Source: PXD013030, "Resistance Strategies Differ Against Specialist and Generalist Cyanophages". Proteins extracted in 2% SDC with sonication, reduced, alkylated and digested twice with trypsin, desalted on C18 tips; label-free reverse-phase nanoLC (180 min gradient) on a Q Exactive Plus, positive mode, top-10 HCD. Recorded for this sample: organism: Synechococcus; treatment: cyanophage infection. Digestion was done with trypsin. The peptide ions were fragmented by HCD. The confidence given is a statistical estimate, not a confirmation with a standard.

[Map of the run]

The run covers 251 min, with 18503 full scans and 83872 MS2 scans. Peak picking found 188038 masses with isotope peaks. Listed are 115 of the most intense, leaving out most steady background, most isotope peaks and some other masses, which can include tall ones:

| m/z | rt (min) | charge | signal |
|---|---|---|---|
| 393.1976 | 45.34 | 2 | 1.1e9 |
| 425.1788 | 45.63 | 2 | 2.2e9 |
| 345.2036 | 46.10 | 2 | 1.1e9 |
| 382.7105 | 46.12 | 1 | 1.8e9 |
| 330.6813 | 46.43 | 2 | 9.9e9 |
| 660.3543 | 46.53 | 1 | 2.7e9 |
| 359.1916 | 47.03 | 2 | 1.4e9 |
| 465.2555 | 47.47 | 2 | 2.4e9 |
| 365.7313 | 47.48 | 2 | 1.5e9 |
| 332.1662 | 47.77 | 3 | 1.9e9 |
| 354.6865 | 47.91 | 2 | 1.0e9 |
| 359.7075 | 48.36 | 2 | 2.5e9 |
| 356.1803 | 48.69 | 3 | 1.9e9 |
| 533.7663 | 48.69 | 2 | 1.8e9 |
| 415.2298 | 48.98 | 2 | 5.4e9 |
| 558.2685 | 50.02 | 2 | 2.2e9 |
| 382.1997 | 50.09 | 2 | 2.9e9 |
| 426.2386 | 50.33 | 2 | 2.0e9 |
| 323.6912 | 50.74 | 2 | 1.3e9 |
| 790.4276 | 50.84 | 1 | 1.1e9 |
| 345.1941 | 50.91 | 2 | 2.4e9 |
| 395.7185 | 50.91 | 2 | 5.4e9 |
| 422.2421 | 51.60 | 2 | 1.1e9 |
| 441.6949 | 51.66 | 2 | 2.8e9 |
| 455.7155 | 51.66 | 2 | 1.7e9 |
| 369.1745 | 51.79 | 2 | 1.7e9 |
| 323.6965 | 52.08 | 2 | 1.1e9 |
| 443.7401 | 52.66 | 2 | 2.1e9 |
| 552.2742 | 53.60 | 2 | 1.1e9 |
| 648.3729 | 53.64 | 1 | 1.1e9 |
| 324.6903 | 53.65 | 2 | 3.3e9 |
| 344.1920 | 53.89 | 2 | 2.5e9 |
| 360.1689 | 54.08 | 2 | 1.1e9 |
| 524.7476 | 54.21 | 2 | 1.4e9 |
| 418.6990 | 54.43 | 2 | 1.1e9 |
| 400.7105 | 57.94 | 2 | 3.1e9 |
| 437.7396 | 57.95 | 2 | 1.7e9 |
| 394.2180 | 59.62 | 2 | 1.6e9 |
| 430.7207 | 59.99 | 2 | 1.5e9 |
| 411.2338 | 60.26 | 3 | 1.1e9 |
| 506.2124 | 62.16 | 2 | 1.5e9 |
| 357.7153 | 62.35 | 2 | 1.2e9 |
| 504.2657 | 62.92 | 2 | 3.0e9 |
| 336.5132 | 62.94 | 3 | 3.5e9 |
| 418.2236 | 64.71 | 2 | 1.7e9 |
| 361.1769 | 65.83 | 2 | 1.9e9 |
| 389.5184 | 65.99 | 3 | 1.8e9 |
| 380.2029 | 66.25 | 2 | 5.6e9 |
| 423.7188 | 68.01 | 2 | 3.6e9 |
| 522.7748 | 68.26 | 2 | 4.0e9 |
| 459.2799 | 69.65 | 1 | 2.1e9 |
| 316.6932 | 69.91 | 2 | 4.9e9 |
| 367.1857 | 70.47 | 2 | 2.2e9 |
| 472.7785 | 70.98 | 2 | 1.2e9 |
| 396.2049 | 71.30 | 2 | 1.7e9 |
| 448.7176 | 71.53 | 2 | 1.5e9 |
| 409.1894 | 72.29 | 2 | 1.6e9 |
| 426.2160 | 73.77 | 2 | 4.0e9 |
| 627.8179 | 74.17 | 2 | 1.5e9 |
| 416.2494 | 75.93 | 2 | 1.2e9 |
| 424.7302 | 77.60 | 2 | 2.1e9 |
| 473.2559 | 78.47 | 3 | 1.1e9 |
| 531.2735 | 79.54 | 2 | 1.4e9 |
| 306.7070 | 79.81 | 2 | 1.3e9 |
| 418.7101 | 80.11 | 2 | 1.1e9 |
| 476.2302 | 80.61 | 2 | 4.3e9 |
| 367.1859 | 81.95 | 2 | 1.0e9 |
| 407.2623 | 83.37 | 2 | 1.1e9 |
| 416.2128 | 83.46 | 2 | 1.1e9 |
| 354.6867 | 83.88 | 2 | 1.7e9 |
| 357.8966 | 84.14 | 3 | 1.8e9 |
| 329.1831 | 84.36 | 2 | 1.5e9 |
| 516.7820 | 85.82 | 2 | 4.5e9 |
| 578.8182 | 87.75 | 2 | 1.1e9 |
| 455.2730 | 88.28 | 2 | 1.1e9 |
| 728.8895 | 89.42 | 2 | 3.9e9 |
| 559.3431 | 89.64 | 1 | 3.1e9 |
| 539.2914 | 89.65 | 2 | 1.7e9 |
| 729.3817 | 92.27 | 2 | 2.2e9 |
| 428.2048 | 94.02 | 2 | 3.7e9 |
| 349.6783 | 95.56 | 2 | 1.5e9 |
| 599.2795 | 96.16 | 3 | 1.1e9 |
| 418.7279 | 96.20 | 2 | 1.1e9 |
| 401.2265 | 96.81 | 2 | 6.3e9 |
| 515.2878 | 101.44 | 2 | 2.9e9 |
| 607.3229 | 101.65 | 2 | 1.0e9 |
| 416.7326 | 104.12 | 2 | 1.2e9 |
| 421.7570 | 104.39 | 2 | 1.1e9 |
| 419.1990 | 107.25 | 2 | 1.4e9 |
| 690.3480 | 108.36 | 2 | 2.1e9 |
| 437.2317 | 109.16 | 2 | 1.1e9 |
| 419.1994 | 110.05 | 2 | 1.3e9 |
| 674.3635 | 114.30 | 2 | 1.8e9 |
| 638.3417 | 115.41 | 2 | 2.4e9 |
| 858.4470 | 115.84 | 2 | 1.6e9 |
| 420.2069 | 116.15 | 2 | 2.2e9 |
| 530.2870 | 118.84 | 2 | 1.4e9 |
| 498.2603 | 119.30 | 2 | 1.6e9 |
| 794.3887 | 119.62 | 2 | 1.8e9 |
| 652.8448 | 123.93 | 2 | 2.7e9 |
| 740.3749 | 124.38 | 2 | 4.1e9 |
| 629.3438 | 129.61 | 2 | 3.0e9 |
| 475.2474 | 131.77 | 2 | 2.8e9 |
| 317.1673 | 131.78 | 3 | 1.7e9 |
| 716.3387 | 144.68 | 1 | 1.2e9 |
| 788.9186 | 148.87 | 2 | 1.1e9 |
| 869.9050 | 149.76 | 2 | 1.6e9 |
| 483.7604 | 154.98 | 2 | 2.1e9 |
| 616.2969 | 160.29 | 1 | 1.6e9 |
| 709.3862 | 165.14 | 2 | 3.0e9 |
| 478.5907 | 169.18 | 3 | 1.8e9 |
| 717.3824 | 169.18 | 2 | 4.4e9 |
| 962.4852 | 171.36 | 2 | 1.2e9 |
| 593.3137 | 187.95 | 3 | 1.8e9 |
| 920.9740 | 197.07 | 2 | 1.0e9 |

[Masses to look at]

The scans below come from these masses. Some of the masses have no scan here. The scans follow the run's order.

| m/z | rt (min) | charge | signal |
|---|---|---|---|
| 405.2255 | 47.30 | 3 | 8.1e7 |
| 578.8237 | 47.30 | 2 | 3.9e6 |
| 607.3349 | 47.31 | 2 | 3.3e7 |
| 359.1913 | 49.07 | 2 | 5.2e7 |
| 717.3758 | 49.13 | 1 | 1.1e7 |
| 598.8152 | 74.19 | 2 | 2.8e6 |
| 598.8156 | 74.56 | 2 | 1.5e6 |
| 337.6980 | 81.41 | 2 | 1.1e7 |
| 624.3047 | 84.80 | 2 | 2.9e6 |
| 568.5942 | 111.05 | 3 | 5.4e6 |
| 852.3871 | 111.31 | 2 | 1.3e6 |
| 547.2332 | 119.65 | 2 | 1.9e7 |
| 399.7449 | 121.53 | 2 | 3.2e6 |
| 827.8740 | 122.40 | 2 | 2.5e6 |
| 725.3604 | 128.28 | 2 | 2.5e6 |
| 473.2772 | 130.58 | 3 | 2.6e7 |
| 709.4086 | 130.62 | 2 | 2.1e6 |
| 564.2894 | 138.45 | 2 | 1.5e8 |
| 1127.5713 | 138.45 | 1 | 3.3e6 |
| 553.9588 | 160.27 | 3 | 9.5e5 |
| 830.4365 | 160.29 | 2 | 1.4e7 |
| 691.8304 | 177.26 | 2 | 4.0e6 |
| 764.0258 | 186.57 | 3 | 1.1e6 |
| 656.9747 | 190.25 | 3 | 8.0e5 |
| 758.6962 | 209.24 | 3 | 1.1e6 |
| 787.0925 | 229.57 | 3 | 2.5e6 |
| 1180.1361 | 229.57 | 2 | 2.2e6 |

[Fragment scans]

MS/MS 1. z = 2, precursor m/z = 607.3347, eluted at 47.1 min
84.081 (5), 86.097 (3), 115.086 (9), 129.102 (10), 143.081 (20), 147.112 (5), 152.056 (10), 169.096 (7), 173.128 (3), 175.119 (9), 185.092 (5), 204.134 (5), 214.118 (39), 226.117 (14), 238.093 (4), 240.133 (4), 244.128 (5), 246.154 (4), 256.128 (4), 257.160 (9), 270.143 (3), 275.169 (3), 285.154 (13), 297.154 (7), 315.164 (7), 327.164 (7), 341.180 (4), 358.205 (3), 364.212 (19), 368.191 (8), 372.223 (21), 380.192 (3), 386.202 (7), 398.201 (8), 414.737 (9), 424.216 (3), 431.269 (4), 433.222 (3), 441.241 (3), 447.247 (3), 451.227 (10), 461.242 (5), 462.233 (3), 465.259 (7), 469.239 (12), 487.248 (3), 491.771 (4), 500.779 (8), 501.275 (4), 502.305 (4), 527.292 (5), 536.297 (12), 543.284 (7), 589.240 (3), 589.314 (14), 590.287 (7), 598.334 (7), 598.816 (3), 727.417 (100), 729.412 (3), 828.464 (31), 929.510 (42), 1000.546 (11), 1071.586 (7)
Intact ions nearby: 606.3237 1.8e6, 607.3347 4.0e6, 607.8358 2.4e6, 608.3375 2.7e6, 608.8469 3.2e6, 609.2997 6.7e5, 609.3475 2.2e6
Ranked matches:
* AAAATTPQAK[+57.0215]AR 90%
Assignments: y6 at 727.417, y8 at 929.510, b3 at 214.118, y7 at 828.464, b2 at 143.081, y6^2 at 364.212, int(PQ) at 226.117, b4 at 285.154, b6-H2O at 469.239, y10^2 at 536.297, y9 at 1000.546, a2 at 115.086, a4 at 257.160, y1 at 175.119, y7^2 at 414.737, y9^2 at 500.779, int(TPQA) at 398.201, b5-H2O at 368.191, int(AAAT) at 315.164, int(PQA) at 297.154, int(TPQ) at 327.164, b5 at 386.202, y8^2 at 465.259, y10 at 1071.586, int(AAT) at 244.128, y10-H2O^2 at 527.292, y9-H2O^2 at 491.771, y4 at 502.305, y3 at 431.269, y2 at 246.154, prec-NH3^2 at 598.816, b6 at 487.248, a5 at 358.205

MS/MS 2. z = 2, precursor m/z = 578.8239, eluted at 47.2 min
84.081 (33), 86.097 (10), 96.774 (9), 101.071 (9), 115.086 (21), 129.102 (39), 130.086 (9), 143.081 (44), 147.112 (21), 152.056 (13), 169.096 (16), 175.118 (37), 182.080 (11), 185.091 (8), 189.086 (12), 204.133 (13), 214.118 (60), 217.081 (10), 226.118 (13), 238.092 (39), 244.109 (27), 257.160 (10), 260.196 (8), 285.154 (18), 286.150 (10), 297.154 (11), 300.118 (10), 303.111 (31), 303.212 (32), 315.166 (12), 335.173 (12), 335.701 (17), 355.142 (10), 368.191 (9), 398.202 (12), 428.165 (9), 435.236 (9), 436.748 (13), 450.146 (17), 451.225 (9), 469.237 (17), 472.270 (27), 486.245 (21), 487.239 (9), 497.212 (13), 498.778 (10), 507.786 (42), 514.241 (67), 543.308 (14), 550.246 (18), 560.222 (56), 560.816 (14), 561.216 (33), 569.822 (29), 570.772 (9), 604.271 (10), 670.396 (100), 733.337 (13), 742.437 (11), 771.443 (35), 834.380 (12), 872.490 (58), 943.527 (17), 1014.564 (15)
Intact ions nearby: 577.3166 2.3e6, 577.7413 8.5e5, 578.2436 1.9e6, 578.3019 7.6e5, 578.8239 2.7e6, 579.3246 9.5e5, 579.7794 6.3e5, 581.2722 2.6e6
Against scan 1, this peptide measures about 57.02 Da lighter. The peaks in common include that scan's b2, b3, b4 and y1. Moved by the same mass, divided by the ion's charge: that scan's y6 to 670.396, y6^2 to 335.701, y7 to 771.443, y8 to 872.490, y8^2 to 436.748.
Ranked matches:
* AAAATTPQAKAR 99%
Assignments: y6 at 670.396, b3 at 214.118, y8 at 872.490, b2 at 143.081, y10^2 at 507.786, y1 at 175.118, y7 at 771.443, imm. K-NH3 at 84.081, prec-H2O^2 at 569.822, y9^2 at 472.270, a2 at 115.086, b4 at 285.154, y6^2 at 335.701, y9 at 943.527, b6-H2O at 469.237, y10 at 1014.564, y11^2 at 543.308, int(PQ) at 226.118, y8^2 at 436.748, int(TPQA) at 398.202, int(AAAT) at 315.166, int(PQA) at 297.154, a4 at 257.160, y10-H2O^2 at 498.778, b5-H2O at 368.191, imm. Q at 101.071

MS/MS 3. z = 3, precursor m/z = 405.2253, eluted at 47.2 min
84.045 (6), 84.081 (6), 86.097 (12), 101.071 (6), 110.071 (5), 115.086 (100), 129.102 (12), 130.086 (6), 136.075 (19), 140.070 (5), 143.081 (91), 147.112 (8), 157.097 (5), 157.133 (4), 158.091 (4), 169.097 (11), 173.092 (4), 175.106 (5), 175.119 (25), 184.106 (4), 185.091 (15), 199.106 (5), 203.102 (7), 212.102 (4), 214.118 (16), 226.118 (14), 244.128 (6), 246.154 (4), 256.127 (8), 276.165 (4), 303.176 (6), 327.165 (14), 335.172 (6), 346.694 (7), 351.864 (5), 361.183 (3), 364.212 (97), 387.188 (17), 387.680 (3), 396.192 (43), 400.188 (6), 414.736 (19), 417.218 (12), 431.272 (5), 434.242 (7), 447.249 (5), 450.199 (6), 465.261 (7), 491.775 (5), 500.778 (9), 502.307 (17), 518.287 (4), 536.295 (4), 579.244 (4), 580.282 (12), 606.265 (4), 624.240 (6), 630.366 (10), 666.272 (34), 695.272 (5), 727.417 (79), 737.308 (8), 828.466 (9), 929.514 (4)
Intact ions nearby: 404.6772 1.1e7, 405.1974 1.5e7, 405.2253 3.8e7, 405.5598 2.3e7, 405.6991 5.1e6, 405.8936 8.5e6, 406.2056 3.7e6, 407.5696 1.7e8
Same neutral mass as scan 1, at another charge and at about the same time. Shared peaks include that scan's y6, y6^2, y7, y7^2, y8, y8^2, y9^2 and y10^2.
Ranked matches:
* AAAATTPQAK[+57.0215]AR 70%
* other 30%
Assignments: a2 at 115.086, y6^2 at 364.212, b2 at 143.081, y6 at 727.417, y1 at 175.119, y7^2 at 414.736, y4 at 502.307, b3 at 214.118, int(TT-H2O) at 185.091, int(TPQ) at 327.165, int(PQ) at 226.118, y5 at 630.366, y7 at 828.466, y9^2 at 500.778, y8^2 at 465.261, int(TT) at 203.102, int(AAT) at 244.128, imm. Q at 101.071, imm. Q-NH3 at 84.045, y3 at 431.272, int(TT-CO) at 175.106, y9-H2O^2 at 491.775, int(TP) at 199.106, y10^2 at 536.295, int(AT) at 173.092, y2 at 246.154, y8 at 929.514, y1-NH3 at 158.091

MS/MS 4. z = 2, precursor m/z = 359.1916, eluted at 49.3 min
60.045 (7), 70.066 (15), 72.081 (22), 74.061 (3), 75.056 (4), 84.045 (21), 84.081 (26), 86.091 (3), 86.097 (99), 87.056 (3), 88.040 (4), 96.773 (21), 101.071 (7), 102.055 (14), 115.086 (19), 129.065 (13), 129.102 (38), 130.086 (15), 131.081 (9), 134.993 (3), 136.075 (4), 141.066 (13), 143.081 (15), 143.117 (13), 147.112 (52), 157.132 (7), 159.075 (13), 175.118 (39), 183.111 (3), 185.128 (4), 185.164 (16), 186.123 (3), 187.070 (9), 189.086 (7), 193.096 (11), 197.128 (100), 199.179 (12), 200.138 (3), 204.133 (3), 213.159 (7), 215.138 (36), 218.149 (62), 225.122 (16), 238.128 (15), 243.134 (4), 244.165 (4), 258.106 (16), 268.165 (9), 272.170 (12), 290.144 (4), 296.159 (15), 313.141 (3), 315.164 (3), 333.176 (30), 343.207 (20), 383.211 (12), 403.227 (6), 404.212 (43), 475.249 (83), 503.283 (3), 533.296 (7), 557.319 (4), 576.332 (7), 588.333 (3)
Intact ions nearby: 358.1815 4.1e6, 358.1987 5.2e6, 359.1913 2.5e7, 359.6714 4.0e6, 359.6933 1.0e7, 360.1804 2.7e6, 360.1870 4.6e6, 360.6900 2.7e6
Ranked matches:
* ELAADAK 99%
Assignments: imm. L/I at 86.097, y5 at 475.249, y2 at 218.149, y1 at 147.112, y4 at 404.212, y1-H2O at 129.102, a2 at 215.138, y3 at 333.176, imm. K-NH3 at 84.081, imm. E-H2O at 84.045, int(AA-CO) at 115.086, int(AAD) at 258.106, b2-H2O at 225.122, int(AA) at 143.081, y5^2 at 238.128, y1-NH3 at 130.086, b3-H2O at 296.159, a1 at 102.055, int(AD-CO) at 159.075, int(AD) at 187.070, int(LA-CO) at 157.132, b2 at 243.134, int(LA) at 185.128, imm. D at 88.040, y6 at 588.333, y3-H2O at 315.164, y2-H2O at 200.138

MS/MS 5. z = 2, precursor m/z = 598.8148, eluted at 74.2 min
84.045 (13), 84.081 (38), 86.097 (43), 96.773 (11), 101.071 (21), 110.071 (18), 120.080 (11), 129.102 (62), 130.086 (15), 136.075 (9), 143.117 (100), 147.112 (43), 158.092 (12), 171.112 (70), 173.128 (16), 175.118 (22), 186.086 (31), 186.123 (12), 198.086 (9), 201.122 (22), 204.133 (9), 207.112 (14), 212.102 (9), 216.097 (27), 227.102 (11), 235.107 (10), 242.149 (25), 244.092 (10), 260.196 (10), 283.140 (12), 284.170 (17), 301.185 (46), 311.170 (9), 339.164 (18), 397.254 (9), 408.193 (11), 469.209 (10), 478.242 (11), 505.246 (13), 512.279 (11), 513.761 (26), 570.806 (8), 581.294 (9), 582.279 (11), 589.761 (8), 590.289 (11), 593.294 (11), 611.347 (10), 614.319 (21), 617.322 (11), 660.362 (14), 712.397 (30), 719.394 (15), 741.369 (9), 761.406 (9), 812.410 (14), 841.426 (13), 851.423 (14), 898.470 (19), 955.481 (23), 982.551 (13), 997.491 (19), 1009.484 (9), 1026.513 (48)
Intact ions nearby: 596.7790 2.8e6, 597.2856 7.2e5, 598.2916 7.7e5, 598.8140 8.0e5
Ranked matches:
* AVANETVDIHK 99%
Assignments: a2 at 143.117, b2 at 171.112, y1-H2O at 129.102, y9 at 1026.513, y1 at 147.112, imm. L/I at 86.097, imm. K-NH3 at 84.081, int(AN) at 186.086, y6 at 712.397, int(NE-CO) at 216.097, y9^2 at 513.761, b3 at 242.149, y8 at 955.481, int(TV) at 201.122, b4-NH3 at 339.164, imm. H at 110.071, y2 at 284.170, int(TV-CO) at 173.128, y1-NH3 at 130.086, y9-NH3^2 at 505.246, imm. E-H2O at 84.045, int(AN-CO) at 158.092, y8^2 at 478.242, y4 at 512.279, y5 at 611.347, int(NE) at 244.092, y3 at 397.254, y9-NH3 at 1009.484

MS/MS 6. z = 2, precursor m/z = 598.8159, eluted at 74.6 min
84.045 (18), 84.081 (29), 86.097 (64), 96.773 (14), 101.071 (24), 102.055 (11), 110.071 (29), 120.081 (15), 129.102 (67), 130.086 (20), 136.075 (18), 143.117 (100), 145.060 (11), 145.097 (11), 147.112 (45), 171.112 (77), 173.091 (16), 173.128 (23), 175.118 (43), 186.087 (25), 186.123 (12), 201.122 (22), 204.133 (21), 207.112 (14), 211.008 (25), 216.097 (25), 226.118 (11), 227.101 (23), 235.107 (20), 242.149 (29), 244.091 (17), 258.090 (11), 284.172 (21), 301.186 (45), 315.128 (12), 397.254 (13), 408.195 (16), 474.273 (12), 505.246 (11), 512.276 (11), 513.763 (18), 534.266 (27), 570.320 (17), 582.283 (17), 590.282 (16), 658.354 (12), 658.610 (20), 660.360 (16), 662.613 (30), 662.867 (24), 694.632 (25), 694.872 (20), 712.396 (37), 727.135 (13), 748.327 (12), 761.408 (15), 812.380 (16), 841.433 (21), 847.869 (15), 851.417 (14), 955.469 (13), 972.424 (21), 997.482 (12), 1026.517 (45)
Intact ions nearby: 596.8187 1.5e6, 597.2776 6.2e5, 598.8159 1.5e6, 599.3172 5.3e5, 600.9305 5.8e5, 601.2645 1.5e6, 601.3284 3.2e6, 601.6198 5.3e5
The same precursor as scan 5 and at about the same time. Shared peaks include that scan's b3, y1, y2, y3, y4, y6, y9 and y9^2.
Ranked matches:
* AVANETVDIHK 99%
Assignments: a2 at 143.117, b2 at 171.112, y1-H2O at 129.102, imm. L/I at 86.097, y9 at 1026.517, y1 at 147.112, y6 at 712.396, b3 at 242.149, imm. K-NH3 at 84.081, imm. H at 110.071, y7 at 841.433, y2 at 284.172, y1-NH3 at 130.086, imm. E-H2O at 84.045, y9^2 at 513.763, y3 at 397.254, int(ANE) at 315.128, y4 at 512.276, y9-NH3^2 at 505.246, imm. E at 102.055

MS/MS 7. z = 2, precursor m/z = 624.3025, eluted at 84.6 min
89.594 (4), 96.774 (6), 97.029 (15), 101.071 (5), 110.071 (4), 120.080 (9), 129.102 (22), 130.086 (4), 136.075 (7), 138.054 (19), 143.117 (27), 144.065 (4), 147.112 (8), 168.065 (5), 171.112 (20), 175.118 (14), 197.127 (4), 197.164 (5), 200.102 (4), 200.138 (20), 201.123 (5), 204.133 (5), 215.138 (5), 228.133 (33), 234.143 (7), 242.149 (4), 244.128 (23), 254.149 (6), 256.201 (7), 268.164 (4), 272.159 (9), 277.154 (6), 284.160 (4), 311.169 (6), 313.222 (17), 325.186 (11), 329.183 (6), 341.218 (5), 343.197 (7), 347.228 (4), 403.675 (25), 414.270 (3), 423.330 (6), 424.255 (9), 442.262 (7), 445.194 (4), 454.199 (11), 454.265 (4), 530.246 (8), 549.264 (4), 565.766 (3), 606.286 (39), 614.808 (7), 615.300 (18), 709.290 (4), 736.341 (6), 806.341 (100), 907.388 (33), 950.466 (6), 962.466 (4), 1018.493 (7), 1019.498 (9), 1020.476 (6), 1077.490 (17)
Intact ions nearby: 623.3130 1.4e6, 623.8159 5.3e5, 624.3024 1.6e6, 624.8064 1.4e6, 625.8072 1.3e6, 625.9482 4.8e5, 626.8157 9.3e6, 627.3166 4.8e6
Ranked matches:
* VAGLTPC[+57.0215]SESAR 99%
Assignments: y7 at 806.341, b3 at 228.133, y8 at 907.388, a2 at 143.117, y7^2 at 403.675, b2 at 171.112, a3 at 200.138, prec-H2O^2 at 615.300, a4 at 313.222, y10 at 1077.490, y1 at 175.118, y8^2 at 454.199, b5-H2O at 424.255, int(GLT) at 272.159, y10-H2O^2 at 530.246, b5 at 442.262, int(AGLT) at 343.197, y9 at 1020.476, int(GLT-H2O) at 254.149, b4 at 341.218, int(LT) at 215.138, int(AGL) at 242.149, y5 at 549.264, int(LT-H2O) at 197.127, y8-H2O^2 at 445.194, y6 at 709.290, a5 at 414.270, y11-H2O^2 at 565.766

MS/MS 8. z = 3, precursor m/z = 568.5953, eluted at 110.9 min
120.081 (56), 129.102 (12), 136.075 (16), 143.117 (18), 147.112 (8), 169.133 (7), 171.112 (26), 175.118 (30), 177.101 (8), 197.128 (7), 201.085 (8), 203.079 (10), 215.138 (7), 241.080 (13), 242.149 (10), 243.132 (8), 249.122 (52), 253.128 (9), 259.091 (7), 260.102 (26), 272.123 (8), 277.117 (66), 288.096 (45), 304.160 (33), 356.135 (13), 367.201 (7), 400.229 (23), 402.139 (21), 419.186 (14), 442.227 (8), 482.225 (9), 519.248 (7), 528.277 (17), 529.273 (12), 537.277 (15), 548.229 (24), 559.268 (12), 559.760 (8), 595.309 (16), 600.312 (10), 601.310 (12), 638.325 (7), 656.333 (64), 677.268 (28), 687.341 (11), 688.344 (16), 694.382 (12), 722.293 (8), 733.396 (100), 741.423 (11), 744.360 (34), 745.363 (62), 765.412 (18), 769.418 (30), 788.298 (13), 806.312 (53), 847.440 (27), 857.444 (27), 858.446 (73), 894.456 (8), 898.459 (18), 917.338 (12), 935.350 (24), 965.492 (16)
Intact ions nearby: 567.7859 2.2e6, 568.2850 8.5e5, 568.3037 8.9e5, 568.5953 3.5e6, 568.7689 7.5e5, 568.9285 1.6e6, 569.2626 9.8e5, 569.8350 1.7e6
Ranked matches:
* ERLEQLEEEEDER 99%
Assignments: b5 at 656.333, y6 at 806.312, y2 at 304.160, y1 at 175.118, b6 at 769.418, y5 at 677.268, y4 at 548.229, y7 at 935.350, b7 at 898.459, b4 at 528.277, y3 at 419.186, y6-H2O at 788.298, y7-H2O at 917.338, a6 at 741.423, b5-H2O at 638.325
Apparently also in the isolation window: VAAEAVLSM[+15.9949]TK [z=2] - y1 at 147.112, b2 at 171.112, b3 at 242.149, b5 at 442.227, y4 at 482.225, y5 at 595.309, y6 at 694.382, y7 at 765.412, y8 at 894.456, y9 at 965.492

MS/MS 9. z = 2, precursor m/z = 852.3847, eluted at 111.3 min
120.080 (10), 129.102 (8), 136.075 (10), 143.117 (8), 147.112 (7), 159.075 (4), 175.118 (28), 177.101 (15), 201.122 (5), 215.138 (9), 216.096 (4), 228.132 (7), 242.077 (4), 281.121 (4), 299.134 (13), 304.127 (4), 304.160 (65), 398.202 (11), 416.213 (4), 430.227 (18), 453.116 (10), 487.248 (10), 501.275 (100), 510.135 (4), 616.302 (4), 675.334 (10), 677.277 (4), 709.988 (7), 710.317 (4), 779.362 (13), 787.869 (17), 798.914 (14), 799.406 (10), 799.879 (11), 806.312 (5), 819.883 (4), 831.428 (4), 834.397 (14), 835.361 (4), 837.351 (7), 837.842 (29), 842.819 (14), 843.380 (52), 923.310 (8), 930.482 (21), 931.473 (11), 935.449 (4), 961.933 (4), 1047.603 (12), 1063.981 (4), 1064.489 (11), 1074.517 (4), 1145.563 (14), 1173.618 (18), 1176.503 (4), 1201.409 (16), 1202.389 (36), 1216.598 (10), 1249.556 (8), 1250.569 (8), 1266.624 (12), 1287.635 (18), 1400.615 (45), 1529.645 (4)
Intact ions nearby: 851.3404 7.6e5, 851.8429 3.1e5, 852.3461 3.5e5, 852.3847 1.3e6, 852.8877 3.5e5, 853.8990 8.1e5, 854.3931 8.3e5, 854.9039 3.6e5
The same neutral mass as scan 8, at another charge and at about the same time. Shared peaks include scan 8's y1, y2, y5 and y6.
Ranked matches:
* ERLEQLEEEEDER 95%
Assignments: y2 at 304.160, prec-H2O^2 at 843.380, b11 at 1400.615, y1 at 175.118, y12^2 at 787.869, y12-NH3^2 at 779.362, y6 at 806.312, y9 at 1176.503, b12 at 1529.645, y5 at 677.277

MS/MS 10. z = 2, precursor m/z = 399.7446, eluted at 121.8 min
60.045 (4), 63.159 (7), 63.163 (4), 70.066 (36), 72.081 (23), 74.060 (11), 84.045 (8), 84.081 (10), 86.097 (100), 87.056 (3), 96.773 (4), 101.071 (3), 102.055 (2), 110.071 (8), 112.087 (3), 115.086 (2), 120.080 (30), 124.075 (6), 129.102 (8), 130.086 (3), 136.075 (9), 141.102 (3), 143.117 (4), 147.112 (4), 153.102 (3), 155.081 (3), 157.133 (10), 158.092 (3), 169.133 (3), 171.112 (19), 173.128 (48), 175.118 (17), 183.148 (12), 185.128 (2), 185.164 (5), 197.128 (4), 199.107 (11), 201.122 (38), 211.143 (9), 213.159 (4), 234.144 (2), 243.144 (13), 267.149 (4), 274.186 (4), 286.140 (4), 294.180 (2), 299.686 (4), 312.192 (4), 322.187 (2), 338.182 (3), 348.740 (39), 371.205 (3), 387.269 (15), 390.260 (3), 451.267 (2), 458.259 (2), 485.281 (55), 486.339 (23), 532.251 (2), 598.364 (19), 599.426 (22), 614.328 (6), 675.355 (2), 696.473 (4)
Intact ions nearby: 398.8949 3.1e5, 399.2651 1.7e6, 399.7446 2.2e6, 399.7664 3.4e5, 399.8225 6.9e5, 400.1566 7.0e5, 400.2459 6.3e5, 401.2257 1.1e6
Ranked matches:
* SLLPNVR 95%
Assignments: imm. L/I at 86.097, y4 at 485.281, a2 at 173.128, b2 at 201.122, imm. P at 70.066, imm. V at 72.081, y5 at 598.364, y1 at 175.118, y4^2 at 243.144, int(LP-CO) at 183.148, int(LP) at 211.143, y5^2 at 299.686, a1 at 60.045, y2 at 274.186, y1-NH3 at 158.092, imm. N at 87.056, y3-NH3 at 371.205, imm. R-NH3 at 112.087
Apparently also in the isolation window: TPLVLVR [z=2] - b2 at 199.107, b3 at 312.192, y3 at 387.269, y4 at 486.339, y6 at 696.473

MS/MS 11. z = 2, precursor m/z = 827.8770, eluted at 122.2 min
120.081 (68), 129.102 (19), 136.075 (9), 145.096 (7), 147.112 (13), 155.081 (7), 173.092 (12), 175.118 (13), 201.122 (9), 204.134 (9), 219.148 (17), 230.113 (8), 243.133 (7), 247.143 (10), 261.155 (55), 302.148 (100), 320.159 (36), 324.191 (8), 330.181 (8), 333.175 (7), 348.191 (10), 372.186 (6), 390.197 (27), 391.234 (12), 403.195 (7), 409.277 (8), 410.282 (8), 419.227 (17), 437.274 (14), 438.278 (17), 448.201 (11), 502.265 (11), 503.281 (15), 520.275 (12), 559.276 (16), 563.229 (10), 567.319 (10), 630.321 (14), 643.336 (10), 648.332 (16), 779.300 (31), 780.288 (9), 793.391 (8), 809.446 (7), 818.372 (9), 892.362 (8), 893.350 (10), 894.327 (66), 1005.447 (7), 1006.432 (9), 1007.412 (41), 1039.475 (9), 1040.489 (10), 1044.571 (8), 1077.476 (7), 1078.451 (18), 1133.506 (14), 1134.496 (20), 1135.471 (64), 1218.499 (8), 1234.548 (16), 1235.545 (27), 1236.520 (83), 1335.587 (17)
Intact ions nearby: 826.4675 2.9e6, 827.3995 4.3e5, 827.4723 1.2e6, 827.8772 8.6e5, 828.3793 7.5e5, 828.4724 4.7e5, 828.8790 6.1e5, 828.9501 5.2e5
Ranked matches:
* ATFVTGAIN[+0.9840]SEDDADK 98%
Assignments: b3-H2O at 302.148, y12 at 1236.520, imm. F at 120.081, y8 at 894.327, y11 at 1135.471, y9 at 1007.412, b3 at 320.159, y7 at 779.300, y1-H2O at 129.102, y10 at 1078.451, y13 at 1335.587, int(FV-CO) at 219.148, b4 at 419.227, b7 at 648.332, b7-H2O at 630.321, y1 at 147.112, b2 at 173.092, b5 at 520.275, a4 at 391.234, b5-H2O at 502.265, y4 at 448.201, y5 at 563.229, int(TFV) at 348.191, int(FV) at 247.143, int(VT) at 201.122, int(TGA) at 230.113, y12-H2O at 1218.499, int(TFV-H2O) at 330.181, b2-H2O at 155.081, y3 at 333.175, a2 at 145.096

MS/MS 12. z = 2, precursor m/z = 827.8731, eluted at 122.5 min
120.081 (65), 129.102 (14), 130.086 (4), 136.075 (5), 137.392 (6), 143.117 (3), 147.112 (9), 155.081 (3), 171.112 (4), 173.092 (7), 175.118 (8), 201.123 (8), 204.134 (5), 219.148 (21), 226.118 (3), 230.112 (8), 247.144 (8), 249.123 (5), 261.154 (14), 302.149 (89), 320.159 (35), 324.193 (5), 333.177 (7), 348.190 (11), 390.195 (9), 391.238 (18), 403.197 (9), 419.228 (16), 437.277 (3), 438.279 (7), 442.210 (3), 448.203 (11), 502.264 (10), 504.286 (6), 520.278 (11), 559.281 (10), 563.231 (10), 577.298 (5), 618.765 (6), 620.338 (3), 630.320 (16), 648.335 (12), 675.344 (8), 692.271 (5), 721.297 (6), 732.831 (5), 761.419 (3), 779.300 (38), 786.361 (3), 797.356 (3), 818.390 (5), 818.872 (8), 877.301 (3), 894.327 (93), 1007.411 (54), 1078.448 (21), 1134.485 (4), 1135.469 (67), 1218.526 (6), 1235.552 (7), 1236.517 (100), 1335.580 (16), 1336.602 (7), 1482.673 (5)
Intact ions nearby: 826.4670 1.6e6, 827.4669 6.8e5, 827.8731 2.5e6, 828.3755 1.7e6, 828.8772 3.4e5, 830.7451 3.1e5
The same precursor as scan 11 and at about the same time. The peaks in common include that scan's y5, y7, y8, y9, y10, y11, y12 and y13.
Ranked matches:
* ATFVTGAIN[+0.9840]SEDDADK 99%
Assignments: y12 at 1236.517, y8 at 894.327, b3-H2O at 302.149, y11 at 1135.469, imm. F at 120.081, y9 at 1007.411, y7 at 779.300, b3 at 320.159, y10 at 1078.448, int(FV-CO) at 219.148, y13 at 1335.580, b4 at 419.228, b7-H2O at 630.320, y1-H2O at 129.102, b7 at 648.335, int(TFV) at 348.190, y4 at 448.203, b5 at 520.278, y5 at 563.231, b5-H2O at 502.264, b6-H2O at 559.281, y1 at 147.112, int(TGA) at 230.112, prec-H2O^2 at 818.872, int(FV) at 247.144, int(VT) at 201.123, b2 at 173.092, y3 at 333.177, y12-H2O at 1218.526, y12^2 at 618.765, y14-H2O^2 at 732.831, int(TF) at 249.123, b6 at 577.298, y14 at 1482.673, y6 at 692.271, y1-NH3 at 130.086, a7 at 620.338, b8 at 761.419, y8-NH3 at 877.301, b2-H2O at 155.081

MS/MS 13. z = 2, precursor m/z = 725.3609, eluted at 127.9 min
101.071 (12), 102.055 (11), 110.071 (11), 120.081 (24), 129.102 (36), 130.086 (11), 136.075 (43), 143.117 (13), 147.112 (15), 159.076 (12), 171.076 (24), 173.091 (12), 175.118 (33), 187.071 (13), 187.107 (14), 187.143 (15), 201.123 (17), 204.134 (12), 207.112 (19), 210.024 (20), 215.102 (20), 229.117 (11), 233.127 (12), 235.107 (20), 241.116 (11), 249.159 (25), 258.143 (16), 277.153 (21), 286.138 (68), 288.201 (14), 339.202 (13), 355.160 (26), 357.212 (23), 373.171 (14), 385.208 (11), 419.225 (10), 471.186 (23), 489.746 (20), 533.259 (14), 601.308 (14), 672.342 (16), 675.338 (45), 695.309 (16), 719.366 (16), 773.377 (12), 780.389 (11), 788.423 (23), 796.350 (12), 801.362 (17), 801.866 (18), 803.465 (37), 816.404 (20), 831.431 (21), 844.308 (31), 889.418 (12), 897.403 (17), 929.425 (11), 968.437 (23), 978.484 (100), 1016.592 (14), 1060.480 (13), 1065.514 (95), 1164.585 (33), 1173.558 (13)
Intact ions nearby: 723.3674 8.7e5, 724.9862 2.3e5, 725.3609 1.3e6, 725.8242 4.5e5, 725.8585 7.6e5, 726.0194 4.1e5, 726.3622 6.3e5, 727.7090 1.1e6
Ranked matches:
* VN[+0.9840]AVSPTYAEEIR 98%
Assignments: y8 at 978.484, y9 at 1065.514, b3 at 286.138, imm. Y at 136.075, y1 at 175.118, y10 at 1164.585, a4 at 357.212, y8^2 at 489.746, b2 at 215.102, a3 at 258.143, int(N[+0.9840]AVS) at 373.171, y9^2 at 533.259, y2 at 288.201, a2 at 187.107, b4 at 385.208, imm. E at 102.055, y6 at 780.389

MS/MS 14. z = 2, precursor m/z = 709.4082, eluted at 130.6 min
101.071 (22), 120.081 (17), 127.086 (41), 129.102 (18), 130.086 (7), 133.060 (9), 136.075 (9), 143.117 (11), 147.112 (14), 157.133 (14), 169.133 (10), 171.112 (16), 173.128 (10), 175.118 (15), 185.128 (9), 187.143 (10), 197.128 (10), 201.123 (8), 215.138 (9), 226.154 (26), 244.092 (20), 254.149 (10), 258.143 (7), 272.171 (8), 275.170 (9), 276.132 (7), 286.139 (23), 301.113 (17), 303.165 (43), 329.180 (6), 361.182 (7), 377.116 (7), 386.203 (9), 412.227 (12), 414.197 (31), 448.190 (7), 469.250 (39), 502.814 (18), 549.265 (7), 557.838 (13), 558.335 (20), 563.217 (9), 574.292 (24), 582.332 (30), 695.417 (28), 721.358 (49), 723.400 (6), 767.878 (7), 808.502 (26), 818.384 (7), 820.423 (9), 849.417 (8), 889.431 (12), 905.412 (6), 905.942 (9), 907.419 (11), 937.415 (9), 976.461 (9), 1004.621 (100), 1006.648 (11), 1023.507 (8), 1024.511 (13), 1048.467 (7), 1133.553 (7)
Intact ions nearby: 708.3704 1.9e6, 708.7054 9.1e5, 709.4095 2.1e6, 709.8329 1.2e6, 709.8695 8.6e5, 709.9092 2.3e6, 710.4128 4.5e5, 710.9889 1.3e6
Ranked matches:
* LGDQPVLLIGHQK 99%
Assignments: y9 at 1004.621, y4 at 469.250, b4 at 414.197, y5 at 582.332, y6 at 695.417, y7 at 808.502, b3 at 286.139, imm. Q at 101.071, y10-NH3^2 at 558.335, y1-H2O at 129.102, y9^2 at 502.814, int(GDQ) at 301.113, b2 at 171.112, y1 at 147.112, y3 at 412.227, a2 at 143.117, y2 at 275.170, a4 at 386.203, a3 at 258.143, y1-NH3 at 130.086, b7 at 723.400

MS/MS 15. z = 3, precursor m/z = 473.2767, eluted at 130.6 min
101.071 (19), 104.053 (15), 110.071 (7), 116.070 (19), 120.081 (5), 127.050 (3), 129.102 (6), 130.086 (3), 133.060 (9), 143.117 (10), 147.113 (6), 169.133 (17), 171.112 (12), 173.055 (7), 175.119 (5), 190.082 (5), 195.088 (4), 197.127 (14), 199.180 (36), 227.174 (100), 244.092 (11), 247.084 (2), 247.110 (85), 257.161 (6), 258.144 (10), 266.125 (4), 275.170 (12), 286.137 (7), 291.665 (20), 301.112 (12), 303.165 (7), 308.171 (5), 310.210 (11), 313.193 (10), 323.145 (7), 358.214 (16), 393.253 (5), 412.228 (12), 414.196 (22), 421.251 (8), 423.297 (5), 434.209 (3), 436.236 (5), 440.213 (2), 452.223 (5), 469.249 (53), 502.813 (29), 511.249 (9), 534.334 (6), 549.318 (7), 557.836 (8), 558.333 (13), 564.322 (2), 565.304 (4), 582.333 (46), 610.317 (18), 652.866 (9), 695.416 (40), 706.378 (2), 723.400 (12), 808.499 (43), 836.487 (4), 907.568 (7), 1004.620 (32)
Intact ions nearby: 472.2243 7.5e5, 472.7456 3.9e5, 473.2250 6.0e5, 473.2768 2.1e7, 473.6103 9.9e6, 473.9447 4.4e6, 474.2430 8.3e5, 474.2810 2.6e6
The same neutral mass as scan 14, in a different charge state and at about the same time. The peaks in common include scan 14's y2, y3, y4, y5, y6, y7, y9 and y9^2.
Ranked matches:
* LGDQPVLLIGHQK 99%
Assignments: int(LL) at 227.174, y4 at 469.249, y5 at 582.333, y7 at 808.499, y6 at 695.416, int(LL-CO) at 199.180, y9 at 1004.620, y9^2 at 502.813, b4 at 414.196, imm. Q at 101.071, b6 at 610.317, int(PV-CO) at 169.133, int(PV) at 197.127, y10-NH3^2 at 558.333, b2 at 171.112, b7 at 723.400, y2 at 275.170, y3 at 412.228, int(GDQ) at 301.112, int(DQ) at 244.092, int(PVL) at 310.210, a2 at 143.117, a3 at 258.144, b5 at 511.249, y12^2 at 652.866, int(LIGH) at 421.251, int(GD) at 173.055, b3 at 286.137, y8 at 907.568, imm. H at 110.071, int(GHQ) at 323.145, y1 at 147.113, y1-H2O at 129.102, y2-H2O at 257.161, int(PVLL) at 423.297, y4-NH3 at 452.223, int(IGH) at 308.171, b8 at 836.487, int(GH) at 195.088, y5-NH3 at 565.304, int(HQ) at 266.125, y1-NH3 at 130.086, b7-NH3 at 706.378, int(DQPV) at 440.213

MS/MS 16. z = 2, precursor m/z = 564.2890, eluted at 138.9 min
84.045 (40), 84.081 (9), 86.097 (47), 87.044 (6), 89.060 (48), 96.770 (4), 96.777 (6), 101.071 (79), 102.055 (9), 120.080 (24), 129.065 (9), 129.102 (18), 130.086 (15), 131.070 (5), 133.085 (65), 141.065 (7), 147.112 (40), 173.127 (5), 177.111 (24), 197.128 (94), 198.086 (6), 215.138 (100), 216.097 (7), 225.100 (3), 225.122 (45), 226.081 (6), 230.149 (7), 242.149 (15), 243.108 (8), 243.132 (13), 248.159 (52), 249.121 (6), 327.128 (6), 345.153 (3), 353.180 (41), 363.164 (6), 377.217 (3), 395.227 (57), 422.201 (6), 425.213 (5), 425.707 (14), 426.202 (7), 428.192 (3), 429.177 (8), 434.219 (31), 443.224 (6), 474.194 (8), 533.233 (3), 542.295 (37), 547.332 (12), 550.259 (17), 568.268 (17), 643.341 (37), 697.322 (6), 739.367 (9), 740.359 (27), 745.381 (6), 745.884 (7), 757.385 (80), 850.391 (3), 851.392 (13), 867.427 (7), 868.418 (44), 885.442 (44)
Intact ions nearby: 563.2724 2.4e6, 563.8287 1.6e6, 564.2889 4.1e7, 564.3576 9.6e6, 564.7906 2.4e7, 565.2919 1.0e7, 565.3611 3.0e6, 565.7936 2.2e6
Ranked matches:
* ELQNTFFTK 99%
Assignments: a2 at 215.138, y6 at 757.385, imm. Q at 101.071, y3 at 395.227, y2 at 248.159, imm. L/I at 86.097, b2-H2O at 225.122, y7-NH3 at 868.418, y7 at 885.442, b3-H2O at 353.180, y1 at 147.112, imm. E-H2O at 84.045, y5 at 643.341, y4 at 542.295, y7-H2O^2 at 434.219, y6-NH3 at 740.359, imm. F at 120.080, y1-H2O at 129.102, b5-H2O at 568.268, int(LQ) at 242.149, y1-NH3 at 130.086, b2 at 243.132, a1 at 102.055, y6-H2O at 739.367, imm. K-NH3 at 84.081, int(QN) at 243.108, y2-H2O at 230.149, int(NT) at 216.097, y7-H2O at 867.427, y7^2 at 443.224, int(NT-H2O) at 198.086, int(TF) at 249.121, int(NTF) at 363.164, y3-H2O at 377.217, int(NTF-H2O) at 345.153

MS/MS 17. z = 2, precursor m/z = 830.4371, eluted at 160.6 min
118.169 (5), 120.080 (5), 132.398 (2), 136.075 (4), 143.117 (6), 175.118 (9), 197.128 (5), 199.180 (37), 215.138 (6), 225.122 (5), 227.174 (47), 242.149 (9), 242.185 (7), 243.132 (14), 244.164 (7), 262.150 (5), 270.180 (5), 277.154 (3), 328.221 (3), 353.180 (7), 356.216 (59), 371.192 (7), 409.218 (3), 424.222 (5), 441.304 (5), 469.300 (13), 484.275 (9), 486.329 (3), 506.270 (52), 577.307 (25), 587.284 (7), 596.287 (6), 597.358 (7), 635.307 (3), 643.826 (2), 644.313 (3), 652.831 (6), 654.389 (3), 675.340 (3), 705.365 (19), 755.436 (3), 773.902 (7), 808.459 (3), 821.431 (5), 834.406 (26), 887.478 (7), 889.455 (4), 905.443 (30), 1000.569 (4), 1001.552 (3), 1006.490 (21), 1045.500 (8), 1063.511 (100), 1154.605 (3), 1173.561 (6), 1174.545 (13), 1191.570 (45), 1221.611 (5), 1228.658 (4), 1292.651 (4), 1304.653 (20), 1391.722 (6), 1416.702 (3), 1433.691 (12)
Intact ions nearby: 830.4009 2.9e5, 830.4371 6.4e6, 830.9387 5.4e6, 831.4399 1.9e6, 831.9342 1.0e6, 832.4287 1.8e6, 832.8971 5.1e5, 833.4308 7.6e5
Ranked matches:
* LLELQGTAEQAPFSR 99%
Assignments: y10 at 1063.511, b3 at 356.216, y4 at 506.270, b2 at 227.174, y11 at 1191.570, a2 at 199.180, y8 at 905.443, y7 at 834.406, y5 at 577.307, y9 at 1006.490, y12 at 1304.653, y6 at 705.365, int(LE) at 243.132, y11-NH3 at 1174.545, b4 at 469.300, y13 at 1433.691, y1 at 175.118, int(LELQ) at 484.275, int(LQ) at 242.149, y10-H2O at 1045.500, int(ELQ) at 371.192, int(ELQ-H2O) at 353.180, y11-H2O^2 at 587.284, b5 at 597.358, y12^2 at 652.831, int(LE-CO) at 215.138, y11-H2O at 1173.561, y11^2 at 596.287, a4 at 441.304, prec-H2O^2 at 821.431, int(LE-H2O) at 225.122, y2 at 262.150, imm. F at 120.080, b11 at 1154.605, y3 at 409.218, y12-NH3^2 at 644.313, a3 at 328.221, b8-H2O at 808.459, y12-H2O^2 at 643.826

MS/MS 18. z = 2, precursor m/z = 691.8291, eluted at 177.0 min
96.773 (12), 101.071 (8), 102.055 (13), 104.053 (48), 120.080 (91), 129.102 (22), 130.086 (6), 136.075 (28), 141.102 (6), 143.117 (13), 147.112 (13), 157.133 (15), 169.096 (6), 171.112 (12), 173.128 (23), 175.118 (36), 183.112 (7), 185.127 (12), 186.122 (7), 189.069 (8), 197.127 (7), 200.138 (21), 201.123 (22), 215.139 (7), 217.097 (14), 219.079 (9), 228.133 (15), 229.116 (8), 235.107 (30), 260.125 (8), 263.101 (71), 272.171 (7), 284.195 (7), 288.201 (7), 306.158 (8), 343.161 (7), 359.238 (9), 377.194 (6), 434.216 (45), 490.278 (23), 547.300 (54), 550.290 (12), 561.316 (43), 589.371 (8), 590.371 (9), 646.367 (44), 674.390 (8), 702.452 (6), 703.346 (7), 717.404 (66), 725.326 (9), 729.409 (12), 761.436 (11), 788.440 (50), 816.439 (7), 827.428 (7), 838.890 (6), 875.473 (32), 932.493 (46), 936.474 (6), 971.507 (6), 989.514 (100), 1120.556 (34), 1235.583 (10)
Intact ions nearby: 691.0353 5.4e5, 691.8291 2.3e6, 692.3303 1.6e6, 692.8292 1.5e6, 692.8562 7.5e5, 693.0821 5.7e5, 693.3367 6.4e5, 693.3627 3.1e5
Ranked matches:
* FDMGGSAAVLGAMR 99%
Assignments: y11 at 989.514, imm. F at 120.080, b2 at 263.101, y7 at 717.404, y5 at 547.300, y8 at 788.440, imm. M at 104.053, y10 at 932.493, y4 at 434.216, y6 at 646.367, y1 at 175.118, y12 at 1120.556, y9 at 875.473, a2 at 235.107, int(AV-CO) at 143.117, int(AV) at 171.112, y13 at 1235.583, y2 at 306.158, int(MG) at 189.069, int(AVL) at 284.195, y11-H2O at 971.507, y3 at 377.194

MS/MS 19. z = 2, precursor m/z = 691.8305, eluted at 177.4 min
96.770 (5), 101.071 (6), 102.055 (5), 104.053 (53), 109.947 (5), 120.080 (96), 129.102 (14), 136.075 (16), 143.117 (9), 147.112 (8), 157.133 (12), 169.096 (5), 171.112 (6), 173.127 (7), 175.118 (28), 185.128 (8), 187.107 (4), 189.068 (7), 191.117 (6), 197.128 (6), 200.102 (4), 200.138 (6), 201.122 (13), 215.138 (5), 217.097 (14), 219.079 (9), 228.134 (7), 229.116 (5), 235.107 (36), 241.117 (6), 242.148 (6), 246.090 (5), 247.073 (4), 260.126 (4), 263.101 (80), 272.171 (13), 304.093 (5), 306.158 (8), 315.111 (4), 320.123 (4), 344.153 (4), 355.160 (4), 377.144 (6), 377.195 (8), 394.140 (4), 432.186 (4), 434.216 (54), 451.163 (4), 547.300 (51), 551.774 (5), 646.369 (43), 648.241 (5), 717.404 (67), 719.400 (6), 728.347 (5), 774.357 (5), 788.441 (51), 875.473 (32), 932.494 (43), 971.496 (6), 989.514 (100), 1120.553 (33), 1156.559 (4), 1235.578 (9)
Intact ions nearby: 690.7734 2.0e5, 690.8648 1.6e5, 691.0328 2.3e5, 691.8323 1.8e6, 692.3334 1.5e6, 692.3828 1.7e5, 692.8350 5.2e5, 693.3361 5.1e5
The same precursor as scan 18 and at about the same time. Recurring here: that scan's y6, y7, y8, y9, y10, y11, y12 and y13.
Ranked matches:
* FDMGGSAAVLGAMR 99%
Assignments: y11 at 989.514, imm. F at 120.080, b2 at 263.101, y7 at 717.404, y4 at 434.216, imm. M at 104.053, y5 at 547.300, y8 at 788.441, y6 at 646.369, y10 at 932.494, a2 at 235.107, y12 at 1120.553, y9 at 875.473, y1 at 175.118, int(DM-CO) at 219.079, int(AV-CO) at 143.117, y13 at 1235.578, y2 at 306.158, y3 at 377.195, int(MG) at 189.068, int(AV) at 171.112, y11-H2O at 971.496, int(AAV) at 242.148, b7-H2O at 648.241, y12-H2O^2 at 551.774, int(DMG) at 304.093, int(MGG) at 246.090, int(DM) at 247.073, b4 at 451.163, b3 at 394.140

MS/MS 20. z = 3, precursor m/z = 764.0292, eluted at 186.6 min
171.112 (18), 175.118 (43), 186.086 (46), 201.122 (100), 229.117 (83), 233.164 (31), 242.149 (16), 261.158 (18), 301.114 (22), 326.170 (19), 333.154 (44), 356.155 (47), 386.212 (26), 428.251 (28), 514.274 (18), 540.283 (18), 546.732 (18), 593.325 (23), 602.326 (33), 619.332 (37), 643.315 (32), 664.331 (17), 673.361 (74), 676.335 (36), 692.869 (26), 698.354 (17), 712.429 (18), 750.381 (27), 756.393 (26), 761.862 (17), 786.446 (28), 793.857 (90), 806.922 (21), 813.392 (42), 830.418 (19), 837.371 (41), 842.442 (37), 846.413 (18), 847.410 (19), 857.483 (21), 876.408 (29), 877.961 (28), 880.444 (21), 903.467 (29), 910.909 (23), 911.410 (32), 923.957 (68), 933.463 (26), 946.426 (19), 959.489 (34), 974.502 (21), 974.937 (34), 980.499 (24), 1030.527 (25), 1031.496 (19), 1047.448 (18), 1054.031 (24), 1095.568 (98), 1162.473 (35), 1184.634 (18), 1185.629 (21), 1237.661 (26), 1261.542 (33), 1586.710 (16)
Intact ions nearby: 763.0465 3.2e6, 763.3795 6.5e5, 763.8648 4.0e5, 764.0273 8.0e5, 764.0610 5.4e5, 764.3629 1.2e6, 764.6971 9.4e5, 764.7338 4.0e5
Ranked matches:
* DLLGAFSPEVVDSM[+15.9949]DSAHVER 99%
Assignments: a2 at 201.122, y14^2 at 793.857, b2 at 229.117, y1 at 175.118, y7 at 813.392, y15^2 at 837.371, y10 at 1162.473, y18^2 at 974.937, y11 at 1261.542, y16^2 M+1 at 911.410, y16^2 at 910.909, int(PEV) at 326.170, y17^2 at 946.426, y9 at 1047.448, y4 at 540.283, y6 at 698.354, y14-CH4SO^2 at 761.862, y14 at 1586.710, int(LGA) at 242.149

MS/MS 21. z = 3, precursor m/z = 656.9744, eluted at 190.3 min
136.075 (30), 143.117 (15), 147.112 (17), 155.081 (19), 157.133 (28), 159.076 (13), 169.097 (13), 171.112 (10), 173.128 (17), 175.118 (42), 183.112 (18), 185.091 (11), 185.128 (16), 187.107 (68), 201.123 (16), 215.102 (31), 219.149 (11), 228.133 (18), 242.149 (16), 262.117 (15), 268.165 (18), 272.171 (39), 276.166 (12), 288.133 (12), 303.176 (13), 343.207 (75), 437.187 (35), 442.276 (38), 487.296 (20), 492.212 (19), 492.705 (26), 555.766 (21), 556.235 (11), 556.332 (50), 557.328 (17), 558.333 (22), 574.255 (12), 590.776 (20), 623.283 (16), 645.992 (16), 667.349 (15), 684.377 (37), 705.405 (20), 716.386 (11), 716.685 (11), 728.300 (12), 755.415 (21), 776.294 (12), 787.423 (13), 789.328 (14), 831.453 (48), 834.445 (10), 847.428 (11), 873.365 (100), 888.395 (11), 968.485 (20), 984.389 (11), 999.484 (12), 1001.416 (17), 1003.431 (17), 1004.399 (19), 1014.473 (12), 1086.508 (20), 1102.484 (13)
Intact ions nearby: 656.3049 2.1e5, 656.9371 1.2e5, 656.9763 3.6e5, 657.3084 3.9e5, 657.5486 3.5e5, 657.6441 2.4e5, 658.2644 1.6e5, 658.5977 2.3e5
Ranked matches:
* DVFNFM[+15.9949]LSDEAQNVAPR 99%
Assignments: y3 at 343.207, a2 at 187.107, y1 at 175.118, y2 at 272.171, y4 at 442.276, y6 at 684.377, b2 at 215.102, y7 at 755.415, y10 at 1086.508, int(VAP) at 268.165, b5 at 623.283, y6-NH3 at 667.349, y9 at 999.484

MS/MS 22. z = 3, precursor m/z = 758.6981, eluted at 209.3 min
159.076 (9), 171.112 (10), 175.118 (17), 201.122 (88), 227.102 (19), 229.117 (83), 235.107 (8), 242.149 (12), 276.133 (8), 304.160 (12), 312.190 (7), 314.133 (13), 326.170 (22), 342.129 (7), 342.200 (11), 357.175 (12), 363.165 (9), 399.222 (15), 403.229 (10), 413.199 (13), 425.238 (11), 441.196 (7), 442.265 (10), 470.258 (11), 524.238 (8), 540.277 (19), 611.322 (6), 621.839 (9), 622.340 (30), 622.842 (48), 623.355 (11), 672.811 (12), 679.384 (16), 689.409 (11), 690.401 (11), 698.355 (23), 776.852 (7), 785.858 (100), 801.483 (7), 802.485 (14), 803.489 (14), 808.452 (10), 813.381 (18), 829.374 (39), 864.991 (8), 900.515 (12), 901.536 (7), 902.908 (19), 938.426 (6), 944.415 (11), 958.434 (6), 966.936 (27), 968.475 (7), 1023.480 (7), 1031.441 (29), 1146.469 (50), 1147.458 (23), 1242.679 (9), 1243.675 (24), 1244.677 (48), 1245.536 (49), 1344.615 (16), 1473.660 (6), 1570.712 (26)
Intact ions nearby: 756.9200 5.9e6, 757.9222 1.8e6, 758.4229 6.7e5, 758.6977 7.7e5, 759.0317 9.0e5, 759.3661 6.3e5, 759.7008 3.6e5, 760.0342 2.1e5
Compared with scan 20, the neutral mass is about 15.99 Da lighter. Shared peaks include scan 20's b2, y1, y6 and y7. Shifted by that mass, divided by the ion's charge: that scan's y10 to 1146.469, y11 to 1245.536, y14 to 1570.712, y14^2 to 785.858, y15^2 to 829.374.
Ranked matches:
* DLLGAFSPEVVDSMDSAHVER 90%
Assignments: y14^2 at 785.858, a2 at 201.122, b2 at 229.117, y10 at 1146.469, y11 at 1245.536, y15^2 at 829.374, y18^2 at 966.936, y14 at 1570.712, y6 at 698.355, int(PEV) at 326.170, int(PE) at 227.102, y16^2 at 902.908, y7 at 813.381, y1 at 175.118, y12 at 1344.615, b4 at 399.222, int(SPE) at 314.133, int(SPEV) at 413.199, y2 at 304.160, int(LGA) at 242.149, y12^2 at 672.811, y8 at 944.415, b3 at 342.200, b5 at 470.258, int(PEVV) at 425.238, y3 at 403.229, a5 at 442.265, int(LG) at 171.112, int(GAFS) at 363.165, int(SA) at 159.076, int(GAF) at 276.133, int(FS) at 235.107, y14-H2O^2 at 776.852, y19^2 at 1023.480, y5 at 611.322, y13 at 1473.660, y17^2 at 938.426

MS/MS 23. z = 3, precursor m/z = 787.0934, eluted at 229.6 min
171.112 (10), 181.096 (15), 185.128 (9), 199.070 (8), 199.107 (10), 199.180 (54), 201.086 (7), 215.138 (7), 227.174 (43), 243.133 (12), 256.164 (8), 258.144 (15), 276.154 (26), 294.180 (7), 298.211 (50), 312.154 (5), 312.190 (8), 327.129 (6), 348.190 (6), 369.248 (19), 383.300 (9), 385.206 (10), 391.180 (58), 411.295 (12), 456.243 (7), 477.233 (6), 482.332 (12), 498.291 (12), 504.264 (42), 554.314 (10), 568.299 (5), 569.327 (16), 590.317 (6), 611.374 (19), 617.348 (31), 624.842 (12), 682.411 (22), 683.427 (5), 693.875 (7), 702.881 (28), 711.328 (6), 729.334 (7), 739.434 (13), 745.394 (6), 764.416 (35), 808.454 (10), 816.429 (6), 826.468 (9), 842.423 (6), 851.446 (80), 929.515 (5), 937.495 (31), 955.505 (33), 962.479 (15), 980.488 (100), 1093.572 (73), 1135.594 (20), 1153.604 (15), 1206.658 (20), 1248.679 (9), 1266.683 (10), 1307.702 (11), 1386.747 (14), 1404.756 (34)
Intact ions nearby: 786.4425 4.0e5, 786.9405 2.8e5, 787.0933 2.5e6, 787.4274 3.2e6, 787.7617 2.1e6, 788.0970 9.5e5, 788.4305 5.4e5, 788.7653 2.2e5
Ranked matches:
* LIALAEAGSEPTLLESFLIDEK 99%
Assignments: y8 at 980.488, y7 at 851.446, y9 at 1093.572, y3 at 391.180, a2 at 199.180, b3 at 298.211, b2 at 227.174, y4 at 504.264, y6 at 764.416, y12 at 1404.756, b10 at 955.505, y5 at 617.348, b10-H2O at 937.495, y12^2 at 702.881, y2 at 276.154, b7 at 682.411, b12-H2O at 1135.594, y10 at 1206.658, b6 at 611.374, int(IALA) at 369.248, b12 at 1153.604, int(PT-H2O) at 181.096, y8-H2O at 962.479, y2-H2O at 258.144, y12-H2O at 1386.747, b8 at 739.434, b4 at 411.295, int(LE) at 243.133, b5 at 482.332, y11 at 1307.702, b13 at 1266.683, int(PT) at 199.107, int(PT-CO) at 171.112, b9-H2O at 808.454, int(ALAE) at 385.206, int(PTLLE) at 554.314, int(IA) at 185.128, b9 at 826.468, a4 at 383.300, b13-H2O at 1248.679, int(ALA) at 256.164, int(PTL) at 312.190, y12-H2O^2 at 693.875, int(PTL-H2O) at 294.180, int(TL) at 215.138, int(AE) at 201.086, int(LESF) at 477.233, int(SFL) at 348.190

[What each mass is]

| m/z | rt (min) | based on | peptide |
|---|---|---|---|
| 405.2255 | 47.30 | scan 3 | AAAATTPQAK[+57.0215]AR (uncertain) |
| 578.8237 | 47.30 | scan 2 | AAAATTPQAKAR |
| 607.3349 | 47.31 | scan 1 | AAAATTPQAK[+57.0215]AR |
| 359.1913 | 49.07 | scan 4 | ELAADAK |
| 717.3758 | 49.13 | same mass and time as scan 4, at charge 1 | ELAADAK |
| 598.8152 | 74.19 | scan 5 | AVANETVDIHK |
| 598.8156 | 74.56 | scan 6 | AVANETVDIHK |
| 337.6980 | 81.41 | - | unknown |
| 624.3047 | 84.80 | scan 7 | VAGLTPC[+57.0215]SESAR |
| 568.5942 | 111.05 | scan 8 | ERLEQLEEEEDER |
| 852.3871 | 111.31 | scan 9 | ERLEQLEEEEDER |
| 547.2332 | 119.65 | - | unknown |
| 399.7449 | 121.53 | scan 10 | SLLPNVR |
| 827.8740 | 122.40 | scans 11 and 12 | ATFVTGAIN[+0.9840]SEDDADK |
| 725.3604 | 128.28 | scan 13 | VN[+0.9840]AVSPTYAEEIR |
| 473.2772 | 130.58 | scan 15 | LGDQPVLLIGHQK |
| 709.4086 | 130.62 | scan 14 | LGDQPVLLIGHQK |
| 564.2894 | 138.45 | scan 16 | ELQNTFFTK |
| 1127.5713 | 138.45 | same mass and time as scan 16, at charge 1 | ELQNTFFTK |
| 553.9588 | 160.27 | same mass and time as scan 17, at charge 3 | LLELQGTAEQAPFSR |
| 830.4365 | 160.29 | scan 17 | LLELQGTAEQAPFSR |
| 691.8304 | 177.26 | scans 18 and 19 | FDMGGSAAVLGAMR |
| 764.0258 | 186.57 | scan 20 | DLLGAFSPEVVDSM[+15.9949]DSAHVER |
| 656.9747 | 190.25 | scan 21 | DVFNFM[+15.9949]LSDEAQNVAPR |
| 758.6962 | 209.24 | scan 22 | DLLGAFSPEVVDSMDSAHVER |
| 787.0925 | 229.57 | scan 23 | LIALAEAGSEPTLLESFLIDEK |
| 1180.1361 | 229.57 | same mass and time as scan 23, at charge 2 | LIALAEAGSEPTLLESFLIDEK |